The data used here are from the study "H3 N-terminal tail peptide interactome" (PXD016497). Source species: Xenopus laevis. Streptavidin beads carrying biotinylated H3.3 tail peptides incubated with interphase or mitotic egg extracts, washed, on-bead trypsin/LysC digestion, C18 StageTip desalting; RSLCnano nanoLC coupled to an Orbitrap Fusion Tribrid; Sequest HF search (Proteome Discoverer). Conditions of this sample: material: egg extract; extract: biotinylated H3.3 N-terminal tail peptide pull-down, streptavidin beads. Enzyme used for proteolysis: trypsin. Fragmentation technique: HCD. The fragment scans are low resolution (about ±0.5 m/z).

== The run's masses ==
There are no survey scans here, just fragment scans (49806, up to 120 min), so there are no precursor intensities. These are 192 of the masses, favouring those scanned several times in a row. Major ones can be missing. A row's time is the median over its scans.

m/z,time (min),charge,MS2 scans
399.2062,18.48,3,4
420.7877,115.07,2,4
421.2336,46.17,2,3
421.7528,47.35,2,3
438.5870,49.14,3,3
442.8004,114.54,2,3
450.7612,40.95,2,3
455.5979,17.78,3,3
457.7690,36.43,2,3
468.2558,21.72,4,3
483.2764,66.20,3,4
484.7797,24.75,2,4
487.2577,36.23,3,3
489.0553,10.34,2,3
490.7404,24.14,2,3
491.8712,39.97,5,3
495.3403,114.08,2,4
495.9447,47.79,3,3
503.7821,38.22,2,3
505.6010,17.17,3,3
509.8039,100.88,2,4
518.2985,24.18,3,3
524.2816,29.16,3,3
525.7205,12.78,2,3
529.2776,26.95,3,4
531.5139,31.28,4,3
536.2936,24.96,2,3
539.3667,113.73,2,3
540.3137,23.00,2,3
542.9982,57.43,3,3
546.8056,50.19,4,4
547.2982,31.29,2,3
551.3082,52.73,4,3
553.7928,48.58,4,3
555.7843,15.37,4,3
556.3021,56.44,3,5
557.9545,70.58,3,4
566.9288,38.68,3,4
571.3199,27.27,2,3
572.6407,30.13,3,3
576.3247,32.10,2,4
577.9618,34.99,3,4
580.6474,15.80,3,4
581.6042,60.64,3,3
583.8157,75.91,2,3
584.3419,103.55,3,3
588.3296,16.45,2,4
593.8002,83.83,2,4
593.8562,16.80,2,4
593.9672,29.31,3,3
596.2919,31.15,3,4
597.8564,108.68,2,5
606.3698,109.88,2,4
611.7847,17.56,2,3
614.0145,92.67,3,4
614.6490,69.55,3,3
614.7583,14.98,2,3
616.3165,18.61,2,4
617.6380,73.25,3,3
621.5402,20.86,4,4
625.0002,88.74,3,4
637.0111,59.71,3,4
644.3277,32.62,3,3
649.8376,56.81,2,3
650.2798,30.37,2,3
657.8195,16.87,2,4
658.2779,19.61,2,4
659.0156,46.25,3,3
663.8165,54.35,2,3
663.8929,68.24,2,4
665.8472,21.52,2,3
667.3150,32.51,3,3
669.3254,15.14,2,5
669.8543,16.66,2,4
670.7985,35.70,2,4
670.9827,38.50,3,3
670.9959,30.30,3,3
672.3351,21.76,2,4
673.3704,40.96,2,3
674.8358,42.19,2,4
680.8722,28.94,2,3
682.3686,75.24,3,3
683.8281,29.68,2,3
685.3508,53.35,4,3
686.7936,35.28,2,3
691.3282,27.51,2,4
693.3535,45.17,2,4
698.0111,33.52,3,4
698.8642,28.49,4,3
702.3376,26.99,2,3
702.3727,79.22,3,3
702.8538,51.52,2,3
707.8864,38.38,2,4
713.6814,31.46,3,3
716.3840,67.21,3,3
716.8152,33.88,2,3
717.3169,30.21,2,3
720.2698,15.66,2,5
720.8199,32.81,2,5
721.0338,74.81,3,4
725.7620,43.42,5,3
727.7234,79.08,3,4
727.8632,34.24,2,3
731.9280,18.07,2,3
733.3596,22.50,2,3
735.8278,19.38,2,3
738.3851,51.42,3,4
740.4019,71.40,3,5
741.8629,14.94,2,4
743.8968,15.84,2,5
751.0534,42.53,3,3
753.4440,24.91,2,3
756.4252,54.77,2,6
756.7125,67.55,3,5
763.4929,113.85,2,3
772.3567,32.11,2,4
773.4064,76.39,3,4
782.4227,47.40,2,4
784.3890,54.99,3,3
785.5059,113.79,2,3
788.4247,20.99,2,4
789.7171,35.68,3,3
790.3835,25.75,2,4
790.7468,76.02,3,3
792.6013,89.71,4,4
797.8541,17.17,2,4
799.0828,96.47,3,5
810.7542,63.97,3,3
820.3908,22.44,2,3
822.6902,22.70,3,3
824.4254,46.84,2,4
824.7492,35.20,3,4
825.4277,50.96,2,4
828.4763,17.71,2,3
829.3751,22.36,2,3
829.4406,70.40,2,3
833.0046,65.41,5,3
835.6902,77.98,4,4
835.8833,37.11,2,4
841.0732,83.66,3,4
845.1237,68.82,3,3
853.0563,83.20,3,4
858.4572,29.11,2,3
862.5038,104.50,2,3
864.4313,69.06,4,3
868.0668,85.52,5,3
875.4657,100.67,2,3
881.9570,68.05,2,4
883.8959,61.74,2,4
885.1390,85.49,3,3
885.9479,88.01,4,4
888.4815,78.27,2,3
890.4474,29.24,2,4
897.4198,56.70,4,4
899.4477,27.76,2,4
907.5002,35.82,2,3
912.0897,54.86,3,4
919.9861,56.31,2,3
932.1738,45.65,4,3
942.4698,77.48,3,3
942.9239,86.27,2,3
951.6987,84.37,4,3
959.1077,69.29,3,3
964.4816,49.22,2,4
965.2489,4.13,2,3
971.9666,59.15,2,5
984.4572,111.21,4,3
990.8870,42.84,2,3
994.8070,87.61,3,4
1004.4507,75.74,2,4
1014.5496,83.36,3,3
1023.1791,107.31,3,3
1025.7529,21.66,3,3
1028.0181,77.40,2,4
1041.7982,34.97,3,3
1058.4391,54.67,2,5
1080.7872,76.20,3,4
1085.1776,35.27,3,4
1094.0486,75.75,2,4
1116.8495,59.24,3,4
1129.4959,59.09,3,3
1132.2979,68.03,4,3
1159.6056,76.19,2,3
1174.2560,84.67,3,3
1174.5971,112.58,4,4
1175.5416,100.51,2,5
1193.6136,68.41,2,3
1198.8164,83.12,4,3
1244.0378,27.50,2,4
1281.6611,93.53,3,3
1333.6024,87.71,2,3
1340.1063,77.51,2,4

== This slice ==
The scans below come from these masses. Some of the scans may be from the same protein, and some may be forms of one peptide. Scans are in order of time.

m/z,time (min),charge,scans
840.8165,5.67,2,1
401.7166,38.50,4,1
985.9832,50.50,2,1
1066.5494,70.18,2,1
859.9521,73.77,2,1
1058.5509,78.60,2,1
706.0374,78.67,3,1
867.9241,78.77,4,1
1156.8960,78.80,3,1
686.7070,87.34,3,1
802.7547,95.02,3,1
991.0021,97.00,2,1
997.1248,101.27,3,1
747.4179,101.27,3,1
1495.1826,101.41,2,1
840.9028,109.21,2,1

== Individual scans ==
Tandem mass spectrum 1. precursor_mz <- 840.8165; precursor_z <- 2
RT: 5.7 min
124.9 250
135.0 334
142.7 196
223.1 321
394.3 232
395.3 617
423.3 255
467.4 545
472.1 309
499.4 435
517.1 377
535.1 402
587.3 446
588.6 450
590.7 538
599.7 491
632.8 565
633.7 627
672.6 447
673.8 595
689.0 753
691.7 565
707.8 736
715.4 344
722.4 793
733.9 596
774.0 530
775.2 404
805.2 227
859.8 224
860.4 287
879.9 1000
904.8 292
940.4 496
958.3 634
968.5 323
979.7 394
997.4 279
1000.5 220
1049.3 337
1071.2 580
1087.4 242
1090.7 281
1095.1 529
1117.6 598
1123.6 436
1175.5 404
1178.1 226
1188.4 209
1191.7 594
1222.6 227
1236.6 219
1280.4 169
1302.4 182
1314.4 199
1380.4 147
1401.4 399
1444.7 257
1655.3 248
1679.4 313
Possible sequences: no confident match

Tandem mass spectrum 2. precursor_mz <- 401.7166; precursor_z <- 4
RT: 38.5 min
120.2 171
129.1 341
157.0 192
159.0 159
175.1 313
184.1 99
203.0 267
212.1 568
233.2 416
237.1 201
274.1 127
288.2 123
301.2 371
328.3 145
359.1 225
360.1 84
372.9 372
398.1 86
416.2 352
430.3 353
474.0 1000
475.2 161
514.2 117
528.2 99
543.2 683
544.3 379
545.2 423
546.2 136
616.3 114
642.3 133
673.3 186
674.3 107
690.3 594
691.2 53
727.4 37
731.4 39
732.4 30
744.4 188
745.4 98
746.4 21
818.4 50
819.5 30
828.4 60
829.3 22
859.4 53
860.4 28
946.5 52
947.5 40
Possible sequences:
* GSSWETPDKLSRLK: fair
* RLQEKGM[+15.9949]EAQQLR with an M+1 precursor: speculative
Protein: Uncharacterized protein (XELAEV_18037296mg, A0A974CC32), if the peptide is right
Peak identities (first sequence): 129.1 y1-H2O, 159.0 imm W, 274.1 b5++, 372.9 y6++ or b7++, 398.1 y3-H2O, 416.2 y3, 430.3 y7++, 616.3 y5, 673.3 b12++, 744.4 y6, 859.4 y7

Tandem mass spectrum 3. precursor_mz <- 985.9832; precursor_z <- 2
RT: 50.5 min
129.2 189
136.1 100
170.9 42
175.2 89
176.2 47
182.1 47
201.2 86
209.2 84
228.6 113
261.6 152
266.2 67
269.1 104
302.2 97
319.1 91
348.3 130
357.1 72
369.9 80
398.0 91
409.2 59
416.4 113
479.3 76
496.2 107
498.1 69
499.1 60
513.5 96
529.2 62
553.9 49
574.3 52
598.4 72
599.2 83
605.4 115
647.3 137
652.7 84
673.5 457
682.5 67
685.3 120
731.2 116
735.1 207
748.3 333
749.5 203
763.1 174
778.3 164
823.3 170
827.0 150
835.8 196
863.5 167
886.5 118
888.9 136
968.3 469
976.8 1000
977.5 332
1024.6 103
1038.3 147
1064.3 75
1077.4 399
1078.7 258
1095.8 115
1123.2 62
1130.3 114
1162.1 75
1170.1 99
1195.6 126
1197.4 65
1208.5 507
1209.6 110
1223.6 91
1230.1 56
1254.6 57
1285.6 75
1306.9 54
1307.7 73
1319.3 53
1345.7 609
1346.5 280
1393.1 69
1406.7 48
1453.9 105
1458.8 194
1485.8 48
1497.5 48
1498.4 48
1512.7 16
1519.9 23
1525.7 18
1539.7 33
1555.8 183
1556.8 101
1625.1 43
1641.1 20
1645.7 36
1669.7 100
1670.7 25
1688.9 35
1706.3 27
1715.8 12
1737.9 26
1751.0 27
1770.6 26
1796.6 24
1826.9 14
Possible sequences:
* EATNPIHMTLDTSLQGSR: firm
Protein: Eukaryotic translation initiation factor 3 subunit F (EIF3F, A0A248RGK4)
Peak identities: 175.2 y1, 201.2 b2, 302.2 b3, 319.1 y3, 398.0 b4-H2O, 496.2 b5-NH3, 598.4 a6, 647.3 y6, 673.5 y12++, 731.2 y7-NH3, 748.3 y7, 749.5 y7 M+1, 763.1 b7 or b14++, 778.3 y14++, 835.8 y15++, 863.5 y8, 976.8 p-H2O++, 1077.4 y10, 1208.5 y11, 1209.6 y11 M+1, 1223.6 b11, 1307.7 b12-NH3, 1345.7 y12, 1346.5 y12 M+1, 1458.8 y13, 1555.8 y14, 1556.8 y14 M+1, 1669.7 y15, 1670.7 y15 M+1

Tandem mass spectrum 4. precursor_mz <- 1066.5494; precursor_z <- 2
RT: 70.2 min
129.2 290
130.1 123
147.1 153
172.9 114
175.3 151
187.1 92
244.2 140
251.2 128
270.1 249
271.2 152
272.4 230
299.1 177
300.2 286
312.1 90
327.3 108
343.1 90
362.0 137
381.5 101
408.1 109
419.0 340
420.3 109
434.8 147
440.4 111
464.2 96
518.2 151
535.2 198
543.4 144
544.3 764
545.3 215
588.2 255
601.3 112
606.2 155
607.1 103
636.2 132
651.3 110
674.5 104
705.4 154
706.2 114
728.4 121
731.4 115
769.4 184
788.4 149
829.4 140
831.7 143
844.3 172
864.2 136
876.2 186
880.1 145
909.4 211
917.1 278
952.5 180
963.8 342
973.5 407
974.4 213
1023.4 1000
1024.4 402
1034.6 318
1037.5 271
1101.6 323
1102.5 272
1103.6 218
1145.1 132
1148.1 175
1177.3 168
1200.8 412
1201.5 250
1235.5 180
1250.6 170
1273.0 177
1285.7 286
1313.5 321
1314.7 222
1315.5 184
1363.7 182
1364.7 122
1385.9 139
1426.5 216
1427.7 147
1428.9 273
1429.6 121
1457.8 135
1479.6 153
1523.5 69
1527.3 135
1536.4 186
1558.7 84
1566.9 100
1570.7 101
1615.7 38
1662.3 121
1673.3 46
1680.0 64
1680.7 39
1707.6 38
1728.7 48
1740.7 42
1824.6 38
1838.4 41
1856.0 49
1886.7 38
Possible sequences:
* SGYNLAVLNVGAPAAGM[+15.9949]NAAVR: firm
Protein: ATP-dependent 6-phosphofructokinase (pfkm.S, Q6DD69)
Peak identities: 175.3 y1, 327.3 y3-H2O, 518.2 b5-NH3, 535.2 b5, 588.2 b6-H2O, 606.2 b6, 705.4 b7, 788.4 y8-NH3, 973.5 y10, 974.4 y10 M+1, 1023.4 y21++, 1101.6 y12, 1102.5 y12 M+1, 1200.8 y13

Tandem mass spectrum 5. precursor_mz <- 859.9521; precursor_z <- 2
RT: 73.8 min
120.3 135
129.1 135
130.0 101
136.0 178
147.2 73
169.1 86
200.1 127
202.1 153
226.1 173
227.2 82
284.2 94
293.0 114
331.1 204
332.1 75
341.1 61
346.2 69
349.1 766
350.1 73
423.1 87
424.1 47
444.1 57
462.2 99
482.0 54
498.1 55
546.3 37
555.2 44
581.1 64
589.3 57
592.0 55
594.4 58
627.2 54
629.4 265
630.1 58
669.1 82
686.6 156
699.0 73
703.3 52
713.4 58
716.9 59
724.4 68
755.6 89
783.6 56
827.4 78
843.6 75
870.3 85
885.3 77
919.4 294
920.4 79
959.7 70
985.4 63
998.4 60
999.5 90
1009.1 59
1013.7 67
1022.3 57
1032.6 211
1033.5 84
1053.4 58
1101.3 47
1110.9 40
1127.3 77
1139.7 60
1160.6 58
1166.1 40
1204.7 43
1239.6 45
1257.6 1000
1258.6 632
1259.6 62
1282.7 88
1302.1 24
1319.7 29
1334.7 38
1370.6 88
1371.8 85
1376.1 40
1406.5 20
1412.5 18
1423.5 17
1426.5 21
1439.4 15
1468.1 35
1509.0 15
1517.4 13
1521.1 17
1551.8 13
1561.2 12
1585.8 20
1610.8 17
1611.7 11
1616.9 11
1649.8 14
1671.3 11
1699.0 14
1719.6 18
Possible sequences:
* NSFLPQISENSEILK: firm
Protein: NADH dehydrogenase [ubiquinone] 1 alpha subcomplex subunit 10, mitochondrial (ndufa10.S, Q6NTQ9)
Peak identities: 129.1 y1-H2O, 147.2 y1, 202.1 b2, 331.1 b3-H2O, 349.1 b3, 350.1 b3 M+1, 444.1 b4-H2O, 462.2 b4, 589.3 y5, 629.4 y11++, 703.3 y6, 870.3 b8-NH3, 919.4 y8, 920.4 y8 M+1, 998.4 b9-H2O, 999.5 b9-NH3, 1032.6 y9, 1033.5 y9 M+1, 1160.6 y10, 1239.6 y11-H2O, 1257.6 y11, 1258.6 y11 M+1, 1370.6 y12, 1371.8 y12 M+1

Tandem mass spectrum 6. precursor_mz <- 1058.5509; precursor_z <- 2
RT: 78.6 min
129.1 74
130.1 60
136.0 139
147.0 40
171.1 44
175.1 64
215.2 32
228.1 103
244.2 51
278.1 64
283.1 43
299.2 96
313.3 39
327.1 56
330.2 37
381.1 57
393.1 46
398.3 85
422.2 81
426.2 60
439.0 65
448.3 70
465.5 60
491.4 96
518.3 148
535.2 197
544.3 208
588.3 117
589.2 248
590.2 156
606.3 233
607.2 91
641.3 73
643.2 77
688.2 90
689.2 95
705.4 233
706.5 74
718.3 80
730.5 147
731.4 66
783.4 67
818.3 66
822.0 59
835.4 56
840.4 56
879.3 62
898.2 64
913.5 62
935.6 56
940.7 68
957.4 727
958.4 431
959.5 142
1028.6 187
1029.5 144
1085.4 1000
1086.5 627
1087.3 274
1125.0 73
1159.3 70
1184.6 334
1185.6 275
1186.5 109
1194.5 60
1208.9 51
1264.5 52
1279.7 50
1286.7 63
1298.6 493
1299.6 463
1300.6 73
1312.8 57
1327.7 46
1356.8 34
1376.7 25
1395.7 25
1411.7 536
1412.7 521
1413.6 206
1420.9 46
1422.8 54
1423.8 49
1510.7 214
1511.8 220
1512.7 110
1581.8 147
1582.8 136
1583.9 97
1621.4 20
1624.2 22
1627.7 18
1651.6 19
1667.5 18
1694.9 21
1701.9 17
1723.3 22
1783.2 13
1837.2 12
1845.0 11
Against scan 4, the neutral mass is about 16.00 Da lighter. The peaks in common include scan 4's b5, b6, b7 and y1. Shifted by that mass: scan 4's y10 to 957.4, y12 to 1085.4, y13 to 1184.6.
Possible sequences:
* SGYNLAVLNVGAPAAGMNAAVR: firm
Protein: ATP-dependent 6-phosphofructokinase (pfkm.S, Q6DD69)
Peak identities: 136.0 imm Y, 175.1 y1, 327.1 y3-H2O, 398.3 y4-H2O, 422.2 b4, 518.3 b5-NH3, 535.2 b5, 588.3 b6-H2O, 589.2 b6-NH3, 606.3 b6, 607.2 b6 M+1, 643.2 y6-H2O, 688.2 b7-NH3, 705.4 b7, 718.3 y7, 818.3 b8, 957.4 y10, 958.4 y10 M+1, 1028.6 y11, 1029.5 y11 M+1, 1085.4 y12, 1086.5 y12 M+1, 1184.6 y13, 1185.6 y13 M+1, 1298.6 y14, 1299.6 y14 M+1, 1327.7 b14, 1411.7 y15, 1412.7 y15 M+1, 1510.7 y16, 1511.8 y16 M+1, 1581.8 y17, 1582.8 y17 M+1, 1694.9 y18

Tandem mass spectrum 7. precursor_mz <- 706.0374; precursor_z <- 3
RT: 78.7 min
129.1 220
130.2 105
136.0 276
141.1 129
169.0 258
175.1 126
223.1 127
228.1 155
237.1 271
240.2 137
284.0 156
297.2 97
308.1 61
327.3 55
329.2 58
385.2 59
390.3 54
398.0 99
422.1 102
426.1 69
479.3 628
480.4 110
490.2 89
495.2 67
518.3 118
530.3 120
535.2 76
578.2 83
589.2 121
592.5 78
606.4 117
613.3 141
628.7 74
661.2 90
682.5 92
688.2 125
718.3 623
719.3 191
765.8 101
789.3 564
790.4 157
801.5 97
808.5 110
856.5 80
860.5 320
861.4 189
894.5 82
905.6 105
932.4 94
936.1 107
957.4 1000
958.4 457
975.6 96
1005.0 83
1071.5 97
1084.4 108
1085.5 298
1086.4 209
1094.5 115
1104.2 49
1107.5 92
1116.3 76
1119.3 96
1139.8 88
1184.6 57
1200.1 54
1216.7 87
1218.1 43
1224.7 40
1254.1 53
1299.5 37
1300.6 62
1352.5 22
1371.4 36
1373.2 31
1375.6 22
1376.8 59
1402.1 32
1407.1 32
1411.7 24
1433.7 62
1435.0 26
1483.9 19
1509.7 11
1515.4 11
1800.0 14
The same neutral mass as scan 6, in a different charge state and at about the same time. Shared peaks include that scan's b4, b5, y1, y7, y10, y12, y13 and y15.
Possible sequences:
* SGYNLAVLNVGAPAAGMNAAVR: firm
Protein: ATP-dependent 6-phosphofructokinase (pfkm.S, Q6DD69)
Peak identities: 136.0 imm Y, 175.1 y1, 308.1 b3, 327.3 y3-H2O, 422.1 b4, 479.3 y10++, 518.3 b5-NH3, 530.3 y5, 535.2 b5, 578.2 a6, 589.2 b6-NH3, 628.7 b13++, 661.2 y6, 688.2 b7-NH3, 718.3 y7, 719.3 y7 M+1, 789.3 y8, 790.4 y8 M+1, 860.5 y9, 861.4 y9 M+1, 932.4 b9, 957.4 y10, 958.4 y10 M+1, 1071.5 b11-NH3, 1085.5 y12, 1086.4 y12 M+1, 1184.6 y13, 1411.7 y15

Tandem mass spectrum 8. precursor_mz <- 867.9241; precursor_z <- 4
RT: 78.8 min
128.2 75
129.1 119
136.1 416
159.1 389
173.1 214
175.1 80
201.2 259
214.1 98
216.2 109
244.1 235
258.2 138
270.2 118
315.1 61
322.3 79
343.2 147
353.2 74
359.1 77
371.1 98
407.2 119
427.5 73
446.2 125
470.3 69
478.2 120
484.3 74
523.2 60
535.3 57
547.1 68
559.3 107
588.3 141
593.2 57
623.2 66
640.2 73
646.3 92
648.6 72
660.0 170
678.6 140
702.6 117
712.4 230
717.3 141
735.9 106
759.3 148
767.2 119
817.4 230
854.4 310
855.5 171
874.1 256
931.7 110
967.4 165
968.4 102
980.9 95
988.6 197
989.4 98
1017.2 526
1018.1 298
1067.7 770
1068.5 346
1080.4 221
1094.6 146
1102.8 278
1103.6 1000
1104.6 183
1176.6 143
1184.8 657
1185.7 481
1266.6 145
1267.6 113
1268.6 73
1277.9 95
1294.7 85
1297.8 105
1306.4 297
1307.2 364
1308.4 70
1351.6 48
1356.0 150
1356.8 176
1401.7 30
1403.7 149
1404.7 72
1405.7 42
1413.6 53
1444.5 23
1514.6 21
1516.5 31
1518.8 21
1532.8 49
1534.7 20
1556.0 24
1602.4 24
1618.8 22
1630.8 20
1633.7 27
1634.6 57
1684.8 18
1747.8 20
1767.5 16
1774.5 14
Possible sequences:
* VTSTEQIVGWYATGNDITEHSVLIHEYYSR: firm
Protein: Eukaryotic translation initiation factor 3 subunit F (EIF3F, A0A248RGK4)
Peak identities: 136.1 imm Y, 159.1 imm W, 173.1 a2, 175.1 y1, 201.2 b2, 244.1 y2-H2O, 270.2 b3-H2O, 359.1 y5++, 371.1 b4-H2O, 407.2 y3-H2O, 484.3 y7++, 588.3 y4, 646.3 b6, 678.6 y17+++, 702.6 y11++, 712.4 y18+++, 717.3 y5, 735.9 y19+++, 759.3 b7, 767.2 y12++, 817.4 y13++, 854.4 y6, 855.5 y6 M+1, 874.1 y14++, 931.7 y15++, 967.4 y7, 968.4 y7 M+1, 988.6 y16++, 1017.2 y17++, 1067.7 y18++, 1080.4 y8, 1184.8 y20++, 1266.6 y10, 1267.6 y10 M+1, 1277.9 y21++, 1306.4 y22++, 1356.0 y23++, 1403.7 y11, 1404.7 y11 M+1, 1532.8 y12, 1633.7 y13

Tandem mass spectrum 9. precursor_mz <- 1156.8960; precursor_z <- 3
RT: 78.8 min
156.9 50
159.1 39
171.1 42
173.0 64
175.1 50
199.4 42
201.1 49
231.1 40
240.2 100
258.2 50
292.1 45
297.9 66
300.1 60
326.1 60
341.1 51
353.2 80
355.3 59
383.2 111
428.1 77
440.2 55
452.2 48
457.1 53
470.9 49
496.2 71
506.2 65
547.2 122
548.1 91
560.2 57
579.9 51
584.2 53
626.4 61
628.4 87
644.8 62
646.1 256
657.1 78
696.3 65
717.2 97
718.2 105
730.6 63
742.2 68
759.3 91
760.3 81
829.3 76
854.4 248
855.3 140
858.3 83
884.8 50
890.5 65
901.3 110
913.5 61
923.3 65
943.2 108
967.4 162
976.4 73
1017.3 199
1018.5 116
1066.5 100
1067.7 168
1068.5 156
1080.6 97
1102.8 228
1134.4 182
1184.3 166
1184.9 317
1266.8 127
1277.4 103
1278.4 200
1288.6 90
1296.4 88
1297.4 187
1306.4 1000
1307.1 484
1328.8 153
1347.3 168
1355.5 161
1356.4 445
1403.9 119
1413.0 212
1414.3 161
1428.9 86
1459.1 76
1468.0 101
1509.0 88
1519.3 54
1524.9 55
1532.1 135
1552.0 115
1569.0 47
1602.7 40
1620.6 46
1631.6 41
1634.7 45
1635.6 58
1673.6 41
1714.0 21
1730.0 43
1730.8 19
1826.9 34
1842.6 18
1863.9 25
The same neutral mass as scan 8, at another charge and at about the same time. Recurring here: that scan's y8, y10, y17++, y18++, y20++, y21++, y22++ and y23++.
Possible sequences:
* VTSTEQIVGWYATGNDITEHSVLIHEYYSR: firm
Protein: Eukaryotic translation initiation factor 3 subunit F (EIF3F, A0A248RGK4)
Peak identities: 159.1 imm W, 173.0 a2, 175.1 y1, 201.1 b2, 628.4 b6-H2O, 646.1 b6, 717.2 y5, 759.3 b7, 854.4 y6, 855.3 y6 M+1, 858.3 b8, 967.4 y7, 1017.3 y17++, 1067.7 y18++, 1080.6 y8, 1184.9 y20++, 1266.8 y10, 1277.4 y21++, 1306.4 y22++, 1355.5 y23++, 1403.9 y11 or y24-NH3++, 1634.7 y28++, 1730.0 y14-NH3, 1730.8 y14-NH3 M+1

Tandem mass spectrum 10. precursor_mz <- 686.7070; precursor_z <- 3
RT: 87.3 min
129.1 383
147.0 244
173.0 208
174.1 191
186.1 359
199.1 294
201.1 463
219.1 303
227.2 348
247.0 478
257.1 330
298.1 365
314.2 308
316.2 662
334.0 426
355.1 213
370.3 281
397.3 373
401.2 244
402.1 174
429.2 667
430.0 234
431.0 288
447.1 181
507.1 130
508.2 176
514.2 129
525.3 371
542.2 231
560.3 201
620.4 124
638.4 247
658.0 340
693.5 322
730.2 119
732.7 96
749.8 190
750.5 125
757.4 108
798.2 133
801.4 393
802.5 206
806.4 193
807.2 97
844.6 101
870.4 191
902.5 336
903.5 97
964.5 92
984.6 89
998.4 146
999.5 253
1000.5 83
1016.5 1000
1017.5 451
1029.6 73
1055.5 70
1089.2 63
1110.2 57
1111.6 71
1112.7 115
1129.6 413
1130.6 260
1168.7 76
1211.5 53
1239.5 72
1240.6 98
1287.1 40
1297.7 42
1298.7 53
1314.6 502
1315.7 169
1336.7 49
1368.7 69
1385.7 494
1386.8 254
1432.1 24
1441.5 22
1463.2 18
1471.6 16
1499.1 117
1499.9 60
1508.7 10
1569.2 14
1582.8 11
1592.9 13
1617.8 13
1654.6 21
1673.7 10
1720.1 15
Possible sequences:
* MDSLLIAGQINTYIQHIK: firm
Protein: Eukaryotic translation initiation factor 3 subunit H (EIF3H, A0A974CPR7)
Peak identities: 129.1 y1-H2O, 147.0 y1, 199.1 y3++, 219.1 a2, 247.0 b2, 316.2 b3-H2O, 334.0 b3, 397.3 y3, 401.2 y6++ or b8++, 429.2 b4-H2O, 430.0 b4-H2O M+1, 447.1 b4, 508.2 y4-NH3, 525.3 y4, 542.2 b5-H2O, 560.3 b5, 638.4 y5, 658.0 y11++, 693.5 y12++, 749.8 y13++, 801.4 y6 or b8, 806.4 y14++, 902.5 y7, 903.5 y7 M+1, 999.5 y8-NH3, 1000.5 y8-NH3 M+1, 1016.5 y8, 1017.5 y8 M+1, 1111.6 y9-H2O, 1129.6 y9, 1130.6 y9 M+1, 1240.6 y10-NH3 or b12-NH3, 1297.7 y11-NH3, 1314.6 y11, 1315.7 y11 M+1, 1368.7 y12-NH3, 1385.7 y12, 1386.8 y12 M+1

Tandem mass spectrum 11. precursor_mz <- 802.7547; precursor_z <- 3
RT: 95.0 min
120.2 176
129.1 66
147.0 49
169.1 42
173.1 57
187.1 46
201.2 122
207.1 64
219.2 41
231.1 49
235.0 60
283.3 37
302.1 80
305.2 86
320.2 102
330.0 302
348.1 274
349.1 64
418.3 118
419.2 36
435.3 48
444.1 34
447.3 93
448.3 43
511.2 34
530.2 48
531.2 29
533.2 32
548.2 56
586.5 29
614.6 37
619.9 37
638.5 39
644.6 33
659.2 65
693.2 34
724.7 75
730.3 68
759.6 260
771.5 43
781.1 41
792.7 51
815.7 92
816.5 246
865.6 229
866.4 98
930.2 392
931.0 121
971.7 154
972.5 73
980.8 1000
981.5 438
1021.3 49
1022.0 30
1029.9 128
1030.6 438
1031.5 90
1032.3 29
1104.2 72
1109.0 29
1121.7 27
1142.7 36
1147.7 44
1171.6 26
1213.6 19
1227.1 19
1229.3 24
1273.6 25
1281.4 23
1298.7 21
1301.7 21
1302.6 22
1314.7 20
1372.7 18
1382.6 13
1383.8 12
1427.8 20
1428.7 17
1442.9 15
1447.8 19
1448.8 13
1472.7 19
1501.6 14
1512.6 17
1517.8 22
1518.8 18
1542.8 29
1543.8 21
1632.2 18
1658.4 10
Possible sequences:
* [+42.0106]-ASFVTEVLANSGRLEKEDLGTK: firm
Protein: Centromere/kinetochore protein zw10 homolog (zw10.S, A8WH38)
Peak identities: 120.2 imm F, 129.1 y1-H2O, 147.0 y1, 173.1 a2, 201.2 b2, 305.2 y3, 320.2 a3, 348.1 b3, 418.3 y4, 447.3 b4, 530.2 b5-H2O, 533.2 y5, 548.2 b5, 659.2 b6-H2O, 759.6 y14++, 815.7 y15++, 865.6 y16++, 930.2 y17++, 971.7 y18-H2O++, 980.8 y18++, 1029.9 y19++, 1171.6 y10-NH3, 1314.7 y12-H2O, 1517.8 y14, 1518.8 y14 M+1

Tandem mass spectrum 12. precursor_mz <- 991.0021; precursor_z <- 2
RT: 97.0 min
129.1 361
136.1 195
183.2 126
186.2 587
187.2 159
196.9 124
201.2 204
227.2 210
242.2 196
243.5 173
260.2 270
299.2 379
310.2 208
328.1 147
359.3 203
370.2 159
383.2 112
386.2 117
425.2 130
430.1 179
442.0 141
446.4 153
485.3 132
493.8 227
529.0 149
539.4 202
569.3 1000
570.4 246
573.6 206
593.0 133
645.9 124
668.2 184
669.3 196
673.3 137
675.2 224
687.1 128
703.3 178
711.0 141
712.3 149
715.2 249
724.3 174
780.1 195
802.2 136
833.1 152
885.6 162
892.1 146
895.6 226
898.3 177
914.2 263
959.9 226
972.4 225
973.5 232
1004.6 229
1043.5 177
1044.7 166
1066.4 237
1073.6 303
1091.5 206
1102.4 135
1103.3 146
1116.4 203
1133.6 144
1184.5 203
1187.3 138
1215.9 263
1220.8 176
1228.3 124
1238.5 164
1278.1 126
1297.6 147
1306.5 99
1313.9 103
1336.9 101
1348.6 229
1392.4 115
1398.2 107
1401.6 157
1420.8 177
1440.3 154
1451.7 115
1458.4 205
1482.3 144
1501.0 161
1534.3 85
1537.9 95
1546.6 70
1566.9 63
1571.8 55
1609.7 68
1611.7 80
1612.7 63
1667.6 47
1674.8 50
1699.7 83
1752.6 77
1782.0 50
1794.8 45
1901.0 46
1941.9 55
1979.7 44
Possible sequences:
* ANIAFEDM[+15.9949]FEEVPIVIK: firm
Protein: Eukaryotic translation initiation factor 3 subunit H (EIF3H, A0A974CPR7)
Peak identities: 129.1 y1-H2O, 186.2 b2, 242.2 y2-H2O, 260.2 y2, 299.2 b3, 359.3 y3, 370.2 b4, 569.3 y5, 570.4 y5 M+1, 1073.6 y9, 1184.5 b10, 1611.7 y13, 1612.7 y13 M+1

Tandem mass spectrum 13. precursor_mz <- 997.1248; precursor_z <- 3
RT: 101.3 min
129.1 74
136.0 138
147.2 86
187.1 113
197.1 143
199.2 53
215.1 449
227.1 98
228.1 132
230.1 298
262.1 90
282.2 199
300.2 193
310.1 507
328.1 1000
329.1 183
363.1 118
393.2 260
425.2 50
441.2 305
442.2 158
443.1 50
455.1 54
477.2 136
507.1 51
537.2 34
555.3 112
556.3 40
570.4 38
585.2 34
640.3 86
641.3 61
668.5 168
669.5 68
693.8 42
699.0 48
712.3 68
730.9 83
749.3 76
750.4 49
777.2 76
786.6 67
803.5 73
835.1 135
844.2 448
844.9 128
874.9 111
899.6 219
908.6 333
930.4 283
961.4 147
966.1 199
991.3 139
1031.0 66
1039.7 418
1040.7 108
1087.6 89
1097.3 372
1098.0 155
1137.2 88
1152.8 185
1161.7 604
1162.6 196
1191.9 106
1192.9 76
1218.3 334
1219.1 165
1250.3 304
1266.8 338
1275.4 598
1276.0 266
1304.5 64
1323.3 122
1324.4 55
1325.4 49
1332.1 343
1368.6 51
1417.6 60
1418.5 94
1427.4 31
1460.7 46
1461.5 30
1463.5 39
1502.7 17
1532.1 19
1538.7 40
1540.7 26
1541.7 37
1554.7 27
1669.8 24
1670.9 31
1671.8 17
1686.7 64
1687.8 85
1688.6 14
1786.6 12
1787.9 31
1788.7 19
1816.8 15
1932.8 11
Possible sequences:
* [+42.0106]-ATLLNLEDFDEPETRPDTSYYNTDK: firm
Protein: ATP-dependent 6-phosphofructokinase (pfkm.S, Q6DD69)
Peak identities: 129.1 y1-H2O, 136.0 imm Y, 147.2 y1, 187.1 a2, 197.1 b2-H2O, 215.1 b2, 262.1 y2, 300.2 a3, 310.1 b3-H2O, 328.1 b3, 363.1 y3, 441.2 b4, 477.2 y4, 537.2 b5-H2O, 555.3 b5, 556.3 b5 M+1, 640.3 y5, 668.5 b6, 669.5 b6 M+1, 730.9 y12++, 803.5 y6, 835.1 y14-H2O++, 844.2 y14++, 899.6 y15-H2O++, 908.6 y15++, 966.1 y16++, 1039.7 y17++, 1097.3 y18++, 1152.8 y19-H2O++ or y19-NH3++, 1161.7 y19++, 1218.3 y20++, 1275.4 y21++, 1460.7 y12, 1461.5 y12 M+1, 1669.8 y14-NH3, 1686.7 y14

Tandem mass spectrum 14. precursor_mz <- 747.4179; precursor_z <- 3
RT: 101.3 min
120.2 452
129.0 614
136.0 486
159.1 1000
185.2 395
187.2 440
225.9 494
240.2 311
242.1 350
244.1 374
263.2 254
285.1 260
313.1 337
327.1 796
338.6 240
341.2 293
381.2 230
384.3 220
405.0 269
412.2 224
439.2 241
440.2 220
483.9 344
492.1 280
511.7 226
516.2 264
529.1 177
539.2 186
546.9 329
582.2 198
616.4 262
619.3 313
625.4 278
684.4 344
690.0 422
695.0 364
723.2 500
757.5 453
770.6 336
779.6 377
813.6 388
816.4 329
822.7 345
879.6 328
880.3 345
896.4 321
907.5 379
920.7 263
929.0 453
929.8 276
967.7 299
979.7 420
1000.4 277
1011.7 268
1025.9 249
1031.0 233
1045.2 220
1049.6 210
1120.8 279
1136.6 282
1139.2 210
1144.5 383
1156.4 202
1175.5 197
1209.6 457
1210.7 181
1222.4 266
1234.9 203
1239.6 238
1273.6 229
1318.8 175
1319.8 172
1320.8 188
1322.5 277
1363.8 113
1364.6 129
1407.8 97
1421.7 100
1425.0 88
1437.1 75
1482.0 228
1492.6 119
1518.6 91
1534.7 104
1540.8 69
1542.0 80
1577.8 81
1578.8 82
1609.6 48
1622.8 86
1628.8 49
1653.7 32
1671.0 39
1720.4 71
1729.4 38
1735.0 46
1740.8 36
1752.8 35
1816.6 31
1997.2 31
Possible sequences:
* AGLAAVEIELEVEKLQESLAK: firm
Protein: Proline dehydrogenase (XELAEV_18007536mg, A0A974E0X7)
Peak identities: 129.0 b2, 242.1 b3, 285.1 a4, 313.1 b4, 384.3 b5, 879.6 y15++, 929.0 y16++, 967.7 b10, 1000.4 y18++, 1144.5 y10, 1273.6 y11, 1628.8 y14, 1740.8 y15-NH3

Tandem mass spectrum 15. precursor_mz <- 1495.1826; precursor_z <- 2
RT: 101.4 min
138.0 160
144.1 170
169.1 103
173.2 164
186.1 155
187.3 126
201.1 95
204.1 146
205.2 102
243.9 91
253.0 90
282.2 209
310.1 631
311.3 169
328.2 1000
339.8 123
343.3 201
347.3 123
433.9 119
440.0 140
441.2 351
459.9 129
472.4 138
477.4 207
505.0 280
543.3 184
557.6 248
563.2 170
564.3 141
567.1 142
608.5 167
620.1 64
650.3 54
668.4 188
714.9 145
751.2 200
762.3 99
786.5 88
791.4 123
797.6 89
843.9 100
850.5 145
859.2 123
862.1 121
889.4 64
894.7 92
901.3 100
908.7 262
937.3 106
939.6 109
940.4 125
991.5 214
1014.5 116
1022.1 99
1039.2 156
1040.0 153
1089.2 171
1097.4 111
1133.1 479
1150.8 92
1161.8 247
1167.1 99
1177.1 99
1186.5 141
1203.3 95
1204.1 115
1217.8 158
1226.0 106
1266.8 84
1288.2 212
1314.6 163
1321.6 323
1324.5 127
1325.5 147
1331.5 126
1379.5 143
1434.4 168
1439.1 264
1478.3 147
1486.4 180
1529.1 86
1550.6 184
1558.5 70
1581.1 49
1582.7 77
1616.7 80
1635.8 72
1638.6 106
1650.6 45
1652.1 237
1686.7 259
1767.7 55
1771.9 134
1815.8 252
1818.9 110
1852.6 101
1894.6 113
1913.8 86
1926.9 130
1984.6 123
The same neutral mass as scan 13, at another charge and at about the same time. Recurring here: that scan's b3, b4, b6, y14, y14++ and y19++.
Possible sequences:
* [+42.0106]-ATLLNLEDFDEPETRPDTSYYNTDK: firm
Protein: ATP-dependent 6-phosphofructokinase (pfkm.S, Q6DD69)
Peak identities: 310.1 b3-H2O, 328.2 b3, 441.2 b4, 650.3 b6-H2O, 668.4 b6, 797.6 b7, 843.9 y14++, 991.5 y8, 1161.8 y19++, 1186.5 y10-NH3, 1331.5 y22++, 1486.4 p-H2O++, 1686.7 y14, 1815.8 y15, 1913.8 y16-NH3

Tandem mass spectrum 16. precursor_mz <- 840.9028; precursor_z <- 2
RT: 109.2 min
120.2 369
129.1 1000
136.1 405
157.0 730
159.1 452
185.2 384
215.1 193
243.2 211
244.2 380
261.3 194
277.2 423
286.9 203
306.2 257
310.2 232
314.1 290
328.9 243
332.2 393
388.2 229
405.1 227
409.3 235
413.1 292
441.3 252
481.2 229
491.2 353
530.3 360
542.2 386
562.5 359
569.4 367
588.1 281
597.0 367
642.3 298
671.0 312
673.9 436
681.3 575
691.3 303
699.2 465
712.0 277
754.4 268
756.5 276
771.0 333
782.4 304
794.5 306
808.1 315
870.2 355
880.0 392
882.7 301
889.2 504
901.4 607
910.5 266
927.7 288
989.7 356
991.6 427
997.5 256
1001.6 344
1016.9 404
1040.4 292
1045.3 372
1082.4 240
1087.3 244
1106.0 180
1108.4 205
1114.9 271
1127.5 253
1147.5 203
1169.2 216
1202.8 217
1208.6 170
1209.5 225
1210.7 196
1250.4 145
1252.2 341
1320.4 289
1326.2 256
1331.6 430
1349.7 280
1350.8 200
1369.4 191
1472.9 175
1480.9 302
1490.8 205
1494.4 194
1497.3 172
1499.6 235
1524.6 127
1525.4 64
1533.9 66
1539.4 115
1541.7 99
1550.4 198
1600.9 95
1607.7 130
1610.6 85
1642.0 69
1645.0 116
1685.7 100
Possible sequences:
* SPFSDFVFLEAMYK: firm
Protein: NADH dehydrogenase [ubiquinone] 1 alpha subcomplex subunit 10, mitochondrial (ndufa10.S, Q6NTQ9)
Peak identities: 120.2 imm F, 129.1 y1-H2O, 136.1 imm Y, 157.0 a2, 185.2 b2, 310.2 y2, 314.1 b3-H2O, 332.2 b3, 441.3 y3, 681.3 b6, 754.4 y6, 901.4 y7, 1040.4 b9, 1147.5 y9, 1349.7 y11, 1350.8 y11 M+1

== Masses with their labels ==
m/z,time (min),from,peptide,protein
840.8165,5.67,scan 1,unassigned,-
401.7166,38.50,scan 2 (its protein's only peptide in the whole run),GSSWETPDKLSRLK (uncertain),"Uncharacterized protein (A0A974CC32), if the peptide is right (rests on one peptide)"
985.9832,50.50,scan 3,EATNPIHMTLDTSLQGSR,EIF3F
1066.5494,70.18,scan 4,SGYNLAVLNVGAPAAGM[+15.9949]NAAVR,pfkm.S
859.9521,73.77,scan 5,NSFLPQISENSEILK,ndufa10.S
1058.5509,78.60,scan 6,SGYNLAVLNVGAPAAGMNAAVR,pfkm.S
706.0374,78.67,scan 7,SGYNLAVLNVGAPAAGMNAAVR,pfkm.S
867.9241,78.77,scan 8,VTSTEQIVGWYATGNDITEHSVLIHEYYSR,EIF3F
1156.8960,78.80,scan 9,VTSTEQIVGWYATGNDITEHSVLIHEYYSR,EIF3F
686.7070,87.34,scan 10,MDSLLIAGQINTYIQHIK,EIF3H
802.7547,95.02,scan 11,[+42.0106]-ASFVTEVLANSGRLEKEDLGTK,zw10.S
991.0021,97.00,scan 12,ANIAFEDM[+15.9949]FEEVPIVIK,EIF3H
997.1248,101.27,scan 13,[+42.0106]-ATLLNLEDFDEPETRPDTSYYNTDK,pfkm.S
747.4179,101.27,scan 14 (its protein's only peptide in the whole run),AGLAAVEIELEVEKLQESLAK,Proline dehydrogenase (A0A974E0X7) (rests on one peptide)
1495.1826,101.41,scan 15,[+42.0106]-ATLLNLEDFDEPETRPDTSYYNTDK,pfkm.S
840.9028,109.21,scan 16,SPFSDFVFLEAMYK,ndufa10.S

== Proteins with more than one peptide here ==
- Scans 3, 8 and 9: 2 peptides of Eukaryotic translation initiation factor 3 subunit F (EIF3F, A0A248RGK4). These scans cover residues 91-138 of its 308 residues.
- Scans 4, 6, 7, 13 and 15: 2 peptides of ATP-dependent 6-phosphofructokinase (pfkm.S, Q6DD69). These scans cover residues 2-26 and 427-448 of its 808 residues.
- Scans 5 and 16: 2 peptides of NADH dehydrogenase [ubiquinone] 1 alpha subcomplex subunit 10, mitochondrial (ndufa10.S, Q6NTQ9). These scans cover residues 158-171 and 239-253 of its 351 residues.
- Scans 10 and 12: 2 peptides of Eukaryotic translation initiation factor 3 subunit H (EIF3H, A0A974CPR7). These scans cover residues 172-188 and 296-313 of its 334 residues.